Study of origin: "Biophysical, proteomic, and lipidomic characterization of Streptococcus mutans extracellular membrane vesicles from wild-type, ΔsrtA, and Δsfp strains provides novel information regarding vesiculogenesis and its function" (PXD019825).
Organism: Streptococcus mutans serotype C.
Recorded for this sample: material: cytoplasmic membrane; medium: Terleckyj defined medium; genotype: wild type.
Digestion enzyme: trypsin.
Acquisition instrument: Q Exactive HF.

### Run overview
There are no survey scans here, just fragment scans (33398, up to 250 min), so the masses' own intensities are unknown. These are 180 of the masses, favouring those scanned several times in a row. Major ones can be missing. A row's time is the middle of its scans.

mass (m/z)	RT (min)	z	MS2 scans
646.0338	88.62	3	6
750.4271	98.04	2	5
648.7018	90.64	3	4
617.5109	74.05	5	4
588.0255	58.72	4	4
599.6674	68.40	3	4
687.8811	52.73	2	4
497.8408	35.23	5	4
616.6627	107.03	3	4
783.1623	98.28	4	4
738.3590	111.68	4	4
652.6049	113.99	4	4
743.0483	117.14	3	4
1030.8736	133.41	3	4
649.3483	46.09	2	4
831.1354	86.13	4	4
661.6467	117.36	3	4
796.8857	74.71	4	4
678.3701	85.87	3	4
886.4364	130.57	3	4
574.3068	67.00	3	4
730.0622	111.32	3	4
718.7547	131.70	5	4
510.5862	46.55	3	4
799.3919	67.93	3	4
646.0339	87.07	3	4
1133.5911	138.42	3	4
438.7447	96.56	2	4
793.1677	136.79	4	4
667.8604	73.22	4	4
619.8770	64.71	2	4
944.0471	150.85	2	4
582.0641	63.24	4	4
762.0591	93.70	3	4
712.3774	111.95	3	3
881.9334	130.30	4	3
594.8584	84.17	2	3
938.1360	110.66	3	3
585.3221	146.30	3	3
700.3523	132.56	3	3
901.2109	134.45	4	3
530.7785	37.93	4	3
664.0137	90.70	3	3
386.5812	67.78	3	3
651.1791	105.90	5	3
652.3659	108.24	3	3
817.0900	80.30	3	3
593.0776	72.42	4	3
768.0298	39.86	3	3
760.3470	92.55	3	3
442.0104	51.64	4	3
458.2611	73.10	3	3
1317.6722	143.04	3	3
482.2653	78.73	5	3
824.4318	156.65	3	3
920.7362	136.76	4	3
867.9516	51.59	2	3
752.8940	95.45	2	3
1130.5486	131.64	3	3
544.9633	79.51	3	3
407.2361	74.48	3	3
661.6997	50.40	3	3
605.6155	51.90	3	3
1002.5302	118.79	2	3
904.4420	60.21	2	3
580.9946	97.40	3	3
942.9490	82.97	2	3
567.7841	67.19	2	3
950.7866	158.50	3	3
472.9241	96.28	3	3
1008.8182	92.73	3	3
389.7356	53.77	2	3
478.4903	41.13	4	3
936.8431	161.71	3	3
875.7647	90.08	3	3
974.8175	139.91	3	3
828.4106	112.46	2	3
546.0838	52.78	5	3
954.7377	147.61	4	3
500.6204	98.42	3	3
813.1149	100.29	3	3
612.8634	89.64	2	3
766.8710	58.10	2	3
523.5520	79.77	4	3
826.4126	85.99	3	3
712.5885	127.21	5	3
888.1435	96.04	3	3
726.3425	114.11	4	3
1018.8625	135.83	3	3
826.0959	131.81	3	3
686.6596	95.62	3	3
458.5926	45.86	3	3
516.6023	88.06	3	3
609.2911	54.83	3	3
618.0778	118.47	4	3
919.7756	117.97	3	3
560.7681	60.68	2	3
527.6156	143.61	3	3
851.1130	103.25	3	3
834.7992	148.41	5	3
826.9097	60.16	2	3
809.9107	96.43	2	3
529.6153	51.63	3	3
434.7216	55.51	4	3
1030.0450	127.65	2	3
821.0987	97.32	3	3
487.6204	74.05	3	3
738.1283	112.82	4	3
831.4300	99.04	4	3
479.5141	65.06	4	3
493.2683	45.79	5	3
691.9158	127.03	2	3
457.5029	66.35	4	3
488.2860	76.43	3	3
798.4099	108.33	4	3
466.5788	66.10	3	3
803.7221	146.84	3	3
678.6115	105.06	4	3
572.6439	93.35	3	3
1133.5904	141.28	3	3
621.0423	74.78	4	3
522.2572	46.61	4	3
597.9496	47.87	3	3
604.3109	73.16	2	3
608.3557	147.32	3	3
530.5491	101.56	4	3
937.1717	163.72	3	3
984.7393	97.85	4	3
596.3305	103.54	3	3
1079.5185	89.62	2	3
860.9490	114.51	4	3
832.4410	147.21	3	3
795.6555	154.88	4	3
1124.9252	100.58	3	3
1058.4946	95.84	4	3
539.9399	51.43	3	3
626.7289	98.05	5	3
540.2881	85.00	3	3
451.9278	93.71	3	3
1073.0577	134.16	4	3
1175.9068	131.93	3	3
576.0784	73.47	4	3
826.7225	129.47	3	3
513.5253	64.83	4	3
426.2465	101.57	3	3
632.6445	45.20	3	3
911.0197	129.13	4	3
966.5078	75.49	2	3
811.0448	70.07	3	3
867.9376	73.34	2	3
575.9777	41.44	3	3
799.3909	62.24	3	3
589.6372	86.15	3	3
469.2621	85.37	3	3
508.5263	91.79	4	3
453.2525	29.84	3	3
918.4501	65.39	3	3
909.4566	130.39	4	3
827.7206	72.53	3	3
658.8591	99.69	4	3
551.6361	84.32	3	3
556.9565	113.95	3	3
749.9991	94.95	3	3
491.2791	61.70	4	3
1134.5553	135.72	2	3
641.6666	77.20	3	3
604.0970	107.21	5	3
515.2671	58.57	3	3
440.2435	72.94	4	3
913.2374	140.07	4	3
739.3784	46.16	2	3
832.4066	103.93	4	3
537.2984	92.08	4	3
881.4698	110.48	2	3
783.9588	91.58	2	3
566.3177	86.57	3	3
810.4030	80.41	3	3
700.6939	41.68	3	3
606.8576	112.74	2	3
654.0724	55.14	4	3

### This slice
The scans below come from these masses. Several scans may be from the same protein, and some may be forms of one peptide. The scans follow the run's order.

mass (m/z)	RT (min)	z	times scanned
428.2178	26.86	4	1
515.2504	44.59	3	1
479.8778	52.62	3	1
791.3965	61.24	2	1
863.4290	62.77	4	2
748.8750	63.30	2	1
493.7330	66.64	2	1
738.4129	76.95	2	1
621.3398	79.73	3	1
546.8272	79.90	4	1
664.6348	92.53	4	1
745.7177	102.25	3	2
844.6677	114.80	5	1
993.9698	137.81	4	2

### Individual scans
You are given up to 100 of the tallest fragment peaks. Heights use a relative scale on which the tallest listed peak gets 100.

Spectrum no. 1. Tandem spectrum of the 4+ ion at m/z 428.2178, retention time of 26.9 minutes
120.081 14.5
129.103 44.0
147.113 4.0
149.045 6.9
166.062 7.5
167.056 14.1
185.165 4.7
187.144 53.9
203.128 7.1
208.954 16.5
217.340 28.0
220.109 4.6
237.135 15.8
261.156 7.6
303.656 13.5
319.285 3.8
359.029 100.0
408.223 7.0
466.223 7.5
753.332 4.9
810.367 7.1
Annotation: 187.144 a2+ | 129.103 y1-H2O+ | 120.081 Imm-F | 261.156 y2+ | 466.223 y12+++ | 810.367 y7+ | 408.223 y3+ | 753.332 y6+ | 147.113 y1+
Call: TIVHGTYKGETDFNK 90%
Protein: Sortase A (A0A0F7J4L2)

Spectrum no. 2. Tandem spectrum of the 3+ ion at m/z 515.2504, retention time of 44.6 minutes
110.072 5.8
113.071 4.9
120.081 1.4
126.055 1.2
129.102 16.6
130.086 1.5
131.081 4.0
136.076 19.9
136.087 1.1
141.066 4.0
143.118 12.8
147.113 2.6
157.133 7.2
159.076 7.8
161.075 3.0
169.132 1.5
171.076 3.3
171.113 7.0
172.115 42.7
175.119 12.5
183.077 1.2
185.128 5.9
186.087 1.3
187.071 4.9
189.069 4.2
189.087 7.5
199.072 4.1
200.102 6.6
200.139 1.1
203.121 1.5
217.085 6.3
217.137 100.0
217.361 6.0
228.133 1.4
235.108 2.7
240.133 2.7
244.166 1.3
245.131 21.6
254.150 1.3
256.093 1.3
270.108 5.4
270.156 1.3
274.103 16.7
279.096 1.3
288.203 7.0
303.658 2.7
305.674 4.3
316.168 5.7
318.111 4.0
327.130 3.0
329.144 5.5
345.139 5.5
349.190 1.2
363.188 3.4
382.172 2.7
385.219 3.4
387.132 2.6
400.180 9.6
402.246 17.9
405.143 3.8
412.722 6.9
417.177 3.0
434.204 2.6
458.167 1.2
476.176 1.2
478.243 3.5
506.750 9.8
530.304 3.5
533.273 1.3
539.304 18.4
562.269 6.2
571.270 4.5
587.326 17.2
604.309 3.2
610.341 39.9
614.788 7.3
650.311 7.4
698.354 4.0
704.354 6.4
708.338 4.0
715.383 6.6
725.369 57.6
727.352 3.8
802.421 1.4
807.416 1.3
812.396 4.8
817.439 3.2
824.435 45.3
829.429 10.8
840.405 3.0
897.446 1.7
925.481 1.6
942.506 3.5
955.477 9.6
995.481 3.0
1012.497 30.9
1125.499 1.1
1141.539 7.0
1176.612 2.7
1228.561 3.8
Annotation: 217.137 a2+ | 725.369 y6+ | 824.435 y7+ | 610.341 y5+ | 1012.497 y9+ | 245.131 b2+ | 539.304 y4+ | 402.246 y3+ | 274.103 int SEG | 175.119 y1+ | 506.750 y9++ | 955.477 y8+ | 159.076 int AS | 650.311 y12++ | 614.788 y11++ | 157.133 int LA-CO | 1141.539 y10+ | 288.203 y2+ | 412.722 y7++ | 562.269 y10-H2O++ | 185.128 int LA | 110.072 Imm-H | 316.168 b3+ | 345.139 int ASEG | 187.071 int EG | 571.270 y10++ | 305.674 y5++ | 189.069 int GM | 141.066 int AS-H2O | 708.338 y6-NH3+ | 318.111 int EGM | 131.081 int AS-CO | 1228.561 y11+ | 405.143 int SEGM | 478.243 y8++ | 363.188 y6++ | 385.219 y3-NH3+ | 417.177 int EGMV | 161.075 int GM-CO | 228.133 int NL | 270.156 y4++ | 807.416 y7-NH3+ | 256.093 int SEG-H2O | 200.139 int NL-CO
Call: MLASEGMVDAHNLR 99%
Protein: Replicative DNA helicase (dnaB, A0AAX1K1S2)
Further peaks fit a co-eluting peptide: AVAQYAINQGQNLR (3+), giving 171.113 b2+ | 530.304 y4+ | 533.273 b5+ | 587.326 y5+ | 604.309 b6+ | 715.383 y6+ | 829.429 y7+ | 942.506 y8+ | 1176.612 y10+

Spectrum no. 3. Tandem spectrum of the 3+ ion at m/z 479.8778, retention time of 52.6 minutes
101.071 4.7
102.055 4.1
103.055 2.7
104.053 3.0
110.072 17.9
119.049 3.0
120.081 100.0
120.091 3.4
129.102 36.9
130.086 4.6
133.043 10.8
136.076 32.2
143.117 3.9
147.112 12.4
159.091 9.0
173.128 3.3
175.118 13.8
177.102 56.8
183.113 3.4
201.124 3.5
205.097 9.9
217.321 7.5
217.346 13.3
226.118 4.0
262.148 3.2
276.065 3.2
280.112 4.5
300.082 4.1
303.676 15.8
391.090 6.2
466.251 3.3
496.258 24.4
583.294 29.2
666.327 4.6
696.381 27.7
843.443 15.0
Annotation: 120.081 Imm-F | 177.102 a2+ | 583.294 y5+ | 696.381 y6+ | 496.258 y4+ | 110.072 Imm-H | 843.443 y7+ | 175.118 y1+ | 133.043 Imm-C(cam) | 205.097 b2+ | 391.090 int DDC(cam) | 201.124 int LS | 183.113 int LS-H2O | 173.128 int LS-CO | 276.065 int DC(cam) | 262.148 y2+
Call: GFDDC(cam)FLSPHSR 99%
Protein: Homoserine O-acetyltransferase (metAA, Q8DT96)

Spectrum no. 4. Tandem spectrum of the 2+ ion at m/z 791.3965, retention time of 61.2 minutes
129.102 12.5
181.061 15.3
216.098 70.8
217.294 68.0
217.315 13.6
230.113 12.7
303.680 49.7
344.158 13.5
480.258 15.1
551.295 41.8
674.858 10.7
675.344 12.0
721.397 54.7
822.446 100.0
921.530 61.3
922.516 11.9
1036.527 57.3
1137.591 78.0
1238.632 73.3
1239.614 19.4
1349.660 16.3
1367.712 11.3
Annotation: 822.446 y8+ | 1137.591 y11+ | 1238.632 y12+ | 216.098 b2+ | 921.530 y9+ | 1036.527 y10+ | 721.397 y7+ | 551.295 y5+ | 1349.660 y13-NH3+ | 480.258 y4+ | 344.158 b3+ | 230.113 int QT | 675.344 y13-NH3++ | 674.858 y13-H2O++
Call: SQQTTDVTGLATGFR 99%
Protein: Replicative DNA helicase (dnaB, A0AAX1K1S2)

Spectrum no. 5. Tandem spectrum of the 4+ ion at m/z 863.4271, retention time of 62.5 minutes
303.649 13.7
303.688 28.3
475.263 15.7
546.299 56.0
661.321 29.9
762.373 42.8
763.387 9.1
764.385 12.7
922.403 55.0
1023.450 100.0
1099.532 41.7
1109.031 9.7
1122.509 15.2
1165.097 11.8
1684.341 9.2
Annotation: 1023.450 y10+ | 546.299 y6+ | 922.403 y9+ | 762.373 y8+ | 1099.532 b20-H2O++ | 661.321 y7+ | 475.263 y5+ | 1122.509 y11+ | 764.385 b7+ | 1165.097 b21++
Call: TVTPEHVEVIDNRPGQNEVTLVTC(cam)TDAGATAR 90%
Protein: Sortase A (A0A0F7J4L2)

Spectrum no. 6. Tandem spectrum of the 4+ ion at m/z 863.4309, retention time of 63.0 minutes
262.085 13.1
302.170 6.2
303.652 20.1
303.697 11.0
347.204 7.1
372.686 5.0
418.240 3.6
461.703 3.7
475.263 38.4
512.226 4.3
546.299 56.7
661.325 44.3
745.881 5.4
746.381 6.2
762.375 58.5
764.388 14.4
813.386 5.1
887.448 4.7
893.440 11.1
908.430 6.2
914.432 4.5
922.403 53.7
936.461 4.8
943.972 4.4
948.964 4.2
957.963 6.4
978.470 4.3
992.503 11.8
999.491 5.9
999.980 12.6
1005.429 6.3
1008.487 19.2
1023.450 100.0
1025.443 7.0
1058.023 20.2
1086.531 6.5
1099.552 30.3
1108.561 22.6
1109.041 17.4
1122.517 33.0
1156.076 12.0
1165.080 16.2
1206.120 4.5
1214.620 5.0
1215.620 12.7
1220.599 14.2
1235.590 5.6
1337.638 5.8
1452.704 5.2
The same precursor as scan 5. Shared peaks include that scan's b21++, y5+, y6+, y7+, y8+, y9+, y10+ and y11+.
Annotation: 1023.450 y10+ | 762.375 y8+ | 546.299 y6+ | 922.403 y9+ | 661.325 y7+ | 475.263 y5+ | 1122.517 y11+ | 1099.552 b20-H2O++ | 1108.561 b20++ | 1058.023 b19++ | 1008.487 b18++ | 1165.080 b21++ | 764.388 b7+ | 1220.599 b11+ | 262.085 int TC(cam) | 999.980 b18-NH3++ | 1156.076 b21-H2O++ | 992.503 b9+ | 893.440 b8+ | 347.204 y3+ | 1005.429 y10-H2O+ | 302.170 b3+ | 746.381 b7-H2O+ | 999.491 b18-H2O++ | 1235.590 y12+ | 745.881 b13++ | 1214.620 b22++ | 372.686 y8-H2O++ | 1206.120 b22-NH3++ | 943.972 b17++ | 512.226 y10++ | 461.703 y9++ | 418.240 y4+
Call: TVTPEHVEVIDNRPGQNEVTLVTC(cam)TDAGATAR 99%
Protein: Sortase A (A0A0F7J4L2)

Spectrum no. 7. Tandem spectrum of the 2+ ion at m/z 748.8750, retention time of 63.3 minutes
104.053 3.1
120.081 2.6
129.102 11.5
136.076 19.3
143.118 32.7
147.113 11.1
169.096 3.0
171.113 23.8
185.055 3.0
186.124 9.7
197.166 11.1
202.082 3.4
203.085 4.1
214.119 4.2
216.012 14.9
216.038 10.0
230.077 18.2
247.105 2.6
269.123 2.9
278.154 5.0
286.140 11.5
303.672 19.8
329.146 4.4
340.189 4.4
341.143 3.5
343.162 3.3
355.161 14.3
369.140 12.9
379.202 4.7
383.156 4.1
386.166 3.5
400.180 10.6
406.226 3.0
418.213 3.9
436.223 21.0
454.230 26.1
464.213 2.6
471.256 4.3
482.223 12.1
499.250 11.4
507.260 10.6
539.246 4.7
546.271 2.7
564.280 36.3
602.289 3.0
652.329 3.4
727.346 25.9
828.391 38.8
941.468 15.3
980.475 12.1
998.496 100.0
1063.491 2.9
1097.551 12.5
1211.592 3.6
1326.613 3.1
Annotation: 998.496 y10+ | 828.391 y8+ | 564.280 y6+ | 143.118 a2+ | 727.346 y7+ | 171.113 b2+ | 436.223 y4+ | 136.076 Imm-Y | 230.077 int DN | 941.468 y9+ | 1097.551 y11+ | 980.475 y10-H2O+ | 482.223 b5-NH3+ | 286.140 b3+ | 129.102 y1-H2O+ | 499.250 b5+ | 147.113 y1+ | 507.260 y5+ | 400.180 b4+ | 186.124 int NV-CO | 278.154 y2+ | 539.246 b6-NH3+ | 379.202 y3+ | 329.146 int DNV | 471.256 a5+ | 214.119 int NV | 383.156 b4-NH3+ | 418.213 y4-H2O+ | 1211.592 y12+ | 386.166 int DNVG | 652.329 b7-NH3+ | 202.082 int DN-CO | 343.162 int LDN | 104.053 Imm-M | 1326.613 y13+ | 546.271 y6-H2O+
Call: GLDNVGLTYGAGTMK 99%
Protein: Sortase A (A0A0F7J4L2)

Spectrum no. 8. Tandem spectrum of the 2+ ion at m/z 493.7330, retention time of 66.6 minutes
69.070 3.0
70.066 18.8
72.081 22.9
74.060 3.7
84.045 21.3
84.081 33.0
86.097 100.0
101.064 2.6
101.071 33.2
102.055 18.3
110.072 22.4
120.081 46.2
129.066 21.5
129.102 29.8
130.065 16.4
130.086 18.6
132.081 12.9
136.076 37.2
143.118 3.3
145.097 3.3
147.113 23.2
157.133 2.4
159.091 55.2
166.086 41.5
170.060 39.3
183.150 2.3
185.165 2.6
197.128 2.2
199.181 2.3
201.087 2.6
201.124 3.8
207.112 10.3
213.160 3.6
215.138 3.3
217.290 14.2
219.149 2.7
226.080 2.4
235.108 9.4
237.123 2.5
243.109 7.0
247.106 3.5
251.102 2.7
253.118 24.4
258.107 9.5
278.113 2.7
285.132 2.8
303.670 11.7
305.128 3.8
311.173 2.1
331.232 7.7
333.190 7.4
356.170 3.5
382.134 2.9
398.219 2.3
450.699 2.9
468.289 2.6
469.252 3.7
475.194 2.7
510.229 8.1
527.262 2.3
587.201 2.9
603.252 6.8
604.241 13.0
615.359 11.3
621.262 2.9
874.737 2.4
Annotation: 86.097 Imm-L/I | 120.081 Imm-F | 166.086 y1+ | 136.076 Imm-Y | 101.071 a1+ | 253.118 y2+ | 84.045 Imm-Q-NH3 | 604.241 b5-NH3+ | 235.108 y2-H2O+ | 603.252 b5-H2O+ | 621.262 b5+ | 475.194 b4-H2O+
Call: QSYNQISF 90%
Protein: Sortase A (A0A0F7J4L2)

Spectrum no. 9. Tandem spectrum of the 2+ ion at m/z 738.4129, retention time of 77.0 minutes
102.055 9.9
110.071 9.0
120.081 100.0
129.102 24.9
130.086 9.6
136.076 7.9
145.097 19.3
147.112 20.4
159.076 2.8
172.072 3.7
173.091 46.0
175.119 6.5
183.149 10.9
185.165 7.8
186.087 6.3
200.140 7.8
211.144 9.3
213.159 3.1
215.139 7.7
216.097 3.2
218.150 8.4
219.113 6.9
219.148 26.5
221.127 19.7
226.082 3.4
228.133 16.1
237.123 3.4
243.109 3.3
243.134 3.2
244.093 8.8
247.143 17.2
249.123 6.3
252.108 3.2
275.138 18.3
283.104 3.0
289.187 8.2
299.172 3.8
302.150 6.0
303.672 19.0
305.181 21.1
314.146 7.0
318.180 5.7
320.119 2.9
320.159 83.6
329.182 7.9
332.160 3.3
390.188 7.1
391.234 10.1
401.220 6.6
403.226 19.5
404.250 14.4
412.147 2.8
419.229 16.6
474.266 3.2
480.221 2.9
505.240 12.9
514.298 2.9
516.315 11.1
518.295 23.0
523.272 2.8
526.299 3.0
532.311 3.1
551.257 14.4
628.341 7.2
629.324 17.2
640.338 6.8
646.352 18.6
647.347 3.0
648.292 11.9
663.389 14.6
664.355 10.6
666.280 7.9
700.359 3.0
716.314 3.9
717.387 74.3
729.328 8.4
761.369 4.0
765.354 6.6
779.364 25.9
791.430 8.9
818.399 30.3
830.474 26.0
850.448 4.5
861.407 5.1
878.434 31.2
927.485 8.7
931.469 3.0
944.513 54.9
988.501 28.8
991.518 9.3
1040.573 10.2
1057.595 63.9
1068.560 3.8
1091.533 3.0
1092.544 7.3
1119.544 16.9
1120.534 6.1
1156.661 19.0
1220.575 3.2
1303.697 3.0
Annotation: 120.081 Imm-F | 320.159 b3+ | 717.387 y7+ | 1057.595 y10+ | 944.513 y9+ | 173.091 b2+ | 219.148 int FV-CO | 830.474 b8+ | 129.102 y1-H2O+ | 518.295 y5+ | 305.181 y3+ | 147.112 y1+ | 145.097 a2+ | 1156.661 y11+ | 646.352 b6+ | 629.324 b6-NH3+ | 247.143 int FV | 419.229 b4+ | 228.133 int LN | 404.250 y4+ | 1040.573 y10-NH3+ | 391.234 a4+ | 130.086 y1-NH3+ | 927.485 y9-NH3+ | 185.165 int VL-CO | 200.140 int LN-CO | 628.341 b6-H2O+ | 314.146 int AQN | 219.113 int AF | 401.220 b4-H2O+ | 302.150 b3-H2O+ | 318.180 int AFV | 299.172 int NIA | 243.109 int QN | 474.266 int FVLN | 532.311 b5+ | 213.159 int VL | 700.359 y7-NH3+ | 514.298 b5-H2O+ | 159.076 int GT
Call: TAFVLNIAQNVGTK 99%
Protein: Replicative DNA helicase (dnaB, A0AAX1K1S2)
Further peaks fit a co-eluting peptide: LGEHNIDVLEGNEQFINAAK (3+), giving 218.150 y2+ | 289.187 y3+ | 403.226 y4+ | 516.315 y5+ | 551.257 b5+ | 779.364 b7+ | 878.434 b8+ | 991.518 b9+

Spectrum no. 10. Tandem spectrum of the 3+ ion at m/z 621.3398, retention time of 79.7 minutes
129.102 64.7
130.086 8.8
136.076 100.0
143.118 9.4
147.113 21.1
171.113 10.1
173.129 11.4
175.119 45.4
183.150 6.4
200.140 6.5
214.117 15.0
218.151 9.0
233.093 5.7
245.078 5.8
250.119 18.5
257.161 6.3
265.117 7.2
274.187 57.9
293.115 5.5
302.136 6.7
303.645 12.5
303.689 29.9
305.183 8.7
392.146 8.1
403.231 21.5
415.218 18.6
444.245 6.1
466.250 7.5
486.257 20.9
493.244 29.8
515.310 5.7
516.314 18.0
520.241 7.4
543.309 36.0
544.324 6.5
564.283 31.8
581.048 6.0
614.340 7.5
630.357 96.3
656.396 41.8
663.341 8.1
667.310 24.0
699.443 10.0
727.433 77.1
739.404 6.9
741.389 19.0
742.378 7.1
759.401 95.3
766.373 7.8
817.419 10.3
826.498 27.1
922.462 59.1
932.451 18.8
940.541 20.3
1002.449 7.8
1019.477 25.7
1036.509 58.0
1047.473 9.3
Annotation: 136.076 Imm-Y | 630.357 y5+ | 759.401 y6+ | 727.433 b7+ | 922.462 y7+ | 1036.509 y8+ | 274.187 y2+ | 175.119 y1+ | 656.396 b6+ | 543.309 b5+ | 826.498 b8+ | 1019.477 y8-NH3+ | 403.231 y3+ | 940.541 b9+ | 741.389 y6-H2O+ | 415.218 int ISDV | 516.314 y4+ | 214.117 int VN | 171.113 int AV | 699.443 a7+ | 143.118 int AV-CO | 520.241 int YENL | 265.117 int YE-CO | 742.378 y6-NH3+ | 302.136 int SDV | 257.161 y2-NH3+ | 444.245 b4+ | 293.115 int YE
Call: KISDVLAVNYENLEVR 99%
Protein: Replicative DNA helicase (dnaB, A0AAX1K1S2)

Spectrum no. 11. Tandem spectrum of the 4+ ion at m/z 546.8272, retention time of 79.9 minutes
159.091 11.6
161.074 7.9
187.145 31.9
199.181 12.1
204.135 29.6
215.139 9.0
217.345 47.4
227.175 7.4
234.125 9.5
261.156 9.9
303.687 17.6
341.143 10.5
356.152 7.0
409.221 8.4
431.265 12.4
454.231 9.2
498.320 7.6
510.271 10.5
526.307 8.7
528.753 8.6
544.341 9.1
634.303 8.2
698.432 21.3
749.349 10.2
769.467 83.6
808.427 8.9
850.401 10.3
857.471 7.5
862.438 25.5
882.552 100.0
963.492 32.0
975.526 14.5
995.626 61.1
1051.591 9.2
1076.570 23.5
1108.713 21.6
Annotation: 882.552 y9+ | 769.467 y8+ | 995.626 y10+ | 963.492 b9+ | 187.145 a2+ | 204.135 y2+ | 1076.570 b10+ | 1108.713 y11+ | 698.432 y7+ | 199.181 int LI-CO | 341.143 int PDQ | 454.231 int PDQL | 215.139 b2+ | 409.221 b8-H2O++ | 498.320 y10++ | 227.175 int LI
Call: ITTGLHPDQLIILAARPAVGK 90%
Protein: Replicative DNA helicase (dnaB, A0AAX1K1S2)

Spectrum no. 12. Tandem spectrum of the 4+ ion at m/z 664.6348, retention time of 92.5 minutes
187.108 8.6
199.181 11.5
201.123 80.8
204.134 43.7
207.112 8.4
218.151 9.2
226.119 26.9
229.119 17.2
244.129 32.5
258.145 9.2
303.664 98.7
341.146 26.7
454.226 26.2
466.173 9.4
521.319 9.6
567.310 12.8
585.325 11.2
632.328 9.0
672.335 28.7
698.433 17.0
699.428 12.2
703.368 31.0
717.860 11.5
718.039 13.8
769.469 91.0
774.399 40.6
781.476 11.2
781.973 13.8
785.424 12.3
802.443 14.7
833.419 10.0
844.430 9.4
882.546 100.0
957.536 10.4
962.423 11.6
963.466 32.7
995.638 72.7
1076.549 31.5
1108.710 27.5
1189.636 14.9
Against scan 11, the neutral mass is about 471.23 Da heavier. Shared peaks include scan 11's y2+, y7+, y8+, y9+, y10+ and y11+.
Annotation: 882.546 y9+ | 769.469 y8+ | 201.123 a2+ | 995.638 y10+ | 204.134 y2+ | 774.399 b14++ | 244.129 int DK | 1108.710 y11+ | 341.146 int PDQ | 454.226 b4-H2O+ | 229.119 b2+ | 698.433 y7+ | 781.973 y15++ 13C | 567.310 b5-H2O+ | 717.860 b13++ | 781.476 y15++ | 585.325 b5+ | 957.536 b9+ | 521.319 y15+++ | 844.430 b8+ | 187.108 y2-NH3+
Call: DLDKITTGLHPDQLIILAARPAVGK 99%
Protein: Replicative DNA helicase (dnaB, A0AAX1K1S2)

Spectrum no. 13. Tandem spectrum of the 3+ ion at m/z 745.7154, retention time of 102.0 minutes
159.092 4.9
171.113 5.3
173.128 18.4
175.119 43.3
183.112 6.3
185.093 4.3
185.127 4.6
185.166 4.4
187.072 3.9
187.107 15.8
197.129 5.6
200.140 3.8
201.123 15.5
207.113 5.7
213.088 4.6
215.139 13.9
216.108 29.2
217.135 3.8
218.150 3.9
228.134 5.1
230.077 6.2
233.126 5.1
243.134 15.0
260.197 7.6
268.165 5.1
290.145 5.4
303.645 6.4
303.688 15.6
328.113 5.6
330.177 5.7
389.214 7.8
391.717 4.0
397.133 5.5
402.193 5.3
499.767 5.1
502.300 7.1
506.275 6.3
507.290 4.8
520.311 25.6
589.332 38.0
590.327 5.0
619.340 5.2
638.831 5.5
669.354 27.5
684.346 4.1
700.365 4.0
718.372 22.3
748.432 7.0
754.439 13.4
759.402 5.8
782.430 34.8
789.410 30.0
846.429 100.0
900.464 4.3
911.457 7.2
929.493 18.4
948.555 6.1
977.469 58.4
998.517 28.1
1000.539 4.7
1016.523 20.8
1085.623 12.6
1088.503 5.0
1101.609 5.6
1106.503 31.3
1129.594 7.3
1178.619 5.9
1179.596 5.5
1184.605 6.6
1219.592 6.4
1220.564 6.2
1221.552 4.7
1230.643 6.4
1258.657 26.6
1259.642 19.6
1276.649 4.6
Annotation: 846.429 y8+ | 977.469 y9+ | 175.119 y1+ | 589.332 y5+ | 782.430 b7+ | 1106.503 y10+ | 789.410 y7+ | 998.517 b9-H2O+ | 669.354 b6+ | 1258.657 b11+ | 718.372 y6+ | 1016.523 b9+ | 173.128 int SL-CO | 929.493 b8+ | 201.123 int SL | 243.134 int LE | 215.139 int LE-CO | 754.439 a7+ | 389.214 y3+ | 502.300 y4+ | 1219.592 y11+ | 183.112 int SL-H2O | 197.129 int PV | 290.145 y2+ | 402.193 b3+ | 171.113 int VA | 499.767 b9-H2O++ | 268.165 int PVA | 1088.503 y10-H2O+ | 185.127 int AI | 391.717 b7++ | 700.365 y6-H2O+
Call: MNRPVAIFSLEMGAESLVDR 99%
Protein: Replicative DNA helicase (dnaB, A0AAX1K1S2)

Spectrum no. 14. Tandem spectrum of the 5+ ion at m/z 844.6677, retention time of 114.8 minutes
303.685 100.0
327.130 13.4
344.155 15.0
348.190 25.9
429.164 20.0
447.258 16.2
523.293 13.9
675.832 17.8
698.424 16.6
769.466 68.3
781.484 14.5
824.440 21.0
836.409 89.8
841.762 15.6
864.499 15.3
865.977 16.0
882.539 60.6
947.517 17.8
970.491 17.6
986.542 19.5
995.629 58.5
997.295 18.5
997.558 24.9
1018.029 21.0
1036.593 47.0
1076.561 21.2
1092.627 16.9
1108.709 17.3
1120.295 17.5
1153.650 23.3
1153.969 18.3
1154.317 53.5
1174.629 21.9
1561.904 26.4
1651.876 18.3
Annotation: 769.466 y8+ | 882.539 y9+ | 995.629 y10+ | 1561.904 y15+ | 1153.650 y33+++ | 1108.709 y11+ | 1092.627 y21++ | 698.424 y7+ | 344.155 b3+ | 781.484 y15++ | 327.130 b3-NH3+
Call: SQQTTDVTGLATGFRDLDKITTGLHPDQLIILAARPAVGK as its M+1 isotope 55%
Protein: Replicative DNA helicase (dnaB, A0AAX1K1S2), if the peptide is right

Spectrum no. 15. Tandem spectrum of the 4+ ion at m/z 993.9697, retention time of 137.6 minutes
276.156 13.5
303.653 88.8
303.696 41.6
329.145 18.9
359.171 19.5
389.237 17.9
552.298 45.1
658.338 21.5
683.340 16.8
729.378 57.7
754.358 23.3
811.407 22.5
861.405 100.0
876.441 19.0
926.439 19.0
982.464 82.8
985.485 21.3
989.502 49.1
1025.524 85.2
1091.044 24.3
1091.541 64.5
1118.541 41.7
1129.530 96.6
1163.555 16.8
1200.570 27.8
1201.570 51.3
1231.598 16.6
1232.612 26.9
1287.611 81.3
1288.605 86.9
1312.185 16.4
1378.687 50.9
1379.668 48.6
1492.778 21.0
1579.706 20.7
Annotation: -
Call: unassigned
Some peaks fit a peptide that may have been co-isolated: KEDLTAAFESASQEALSAFGNGAMYLEK (3+), giving 276.156 y2+ | 389.237 y3+ | 658.338 b6+ | 683.340 y5+ | 729.378 b7+ | 811.407 y7+ | 876.441 b8+ | 982.464 y9+ | 1129.530 y10+ | 1163.555 b11+ | 1200.570 y11+ | 1287.611 y12+

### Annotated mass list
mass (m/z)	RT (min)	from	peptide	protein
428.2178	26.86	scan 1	TIVHGTYKGETDFNK	Sortase A (A0A0F7J4L2)
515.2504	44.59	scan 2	MLASEGMVDAHNLR	dnaB
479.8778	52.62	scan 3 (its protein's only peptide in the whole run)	GFDDC(cam)FLSPHSR	metAA (rests on one peptide)
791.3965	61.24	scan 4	SQQTTDVTGLATGFR	dnaB
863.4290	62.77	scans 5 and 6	TVTPEHVEVIDNRPGQNEVTLVTC(cam)TDAGATAR	Sortase A (A0A0F7J4L2)
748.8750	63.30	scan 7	GLDNVGLTYGAGTMK	Sortase A (A0A0F7J4L2)
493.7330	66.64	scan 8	QSYNQISF	Sortase A (A0A0F7J4L2)
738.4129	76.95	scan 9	TAFVLNIAQNVGTK	dnaB
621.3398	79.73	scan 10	KISDVLAVNYENLEVR	dnaB
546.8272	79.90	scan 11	ITTGLHPDQLIILAARPAVGK	dnaB
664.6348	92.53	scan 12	DLDKITTGLHPDQLIILAARPAVGK	dnaB
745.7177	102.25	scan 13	MNRPVAIFSLEMGAESLVDR	dnaB
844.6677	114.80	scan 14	SQQTTDVTGLATGFRDLDKITTGLHPDQLIILAARPAVGK as its M+1 isotope (uncertain)	dnaB, if the peptide is right
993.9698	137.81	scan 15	unknown	-

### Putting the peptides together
- Scans 1, 5, 6, 7 and 8: 4 peptides of Sortase A (A0A0F7J4L2). These scans cover residues 110-124, 182-228 and 239-246 of its 246 residues.
- Scans 2, 4, 9, 10, 11, 12 and 13: 7 peptides of Replicative DNA helicase (dnaB, A0AAX1K1S2). These scans cover residues 161-264 of its 454 residues. Scan 14 may belong here too.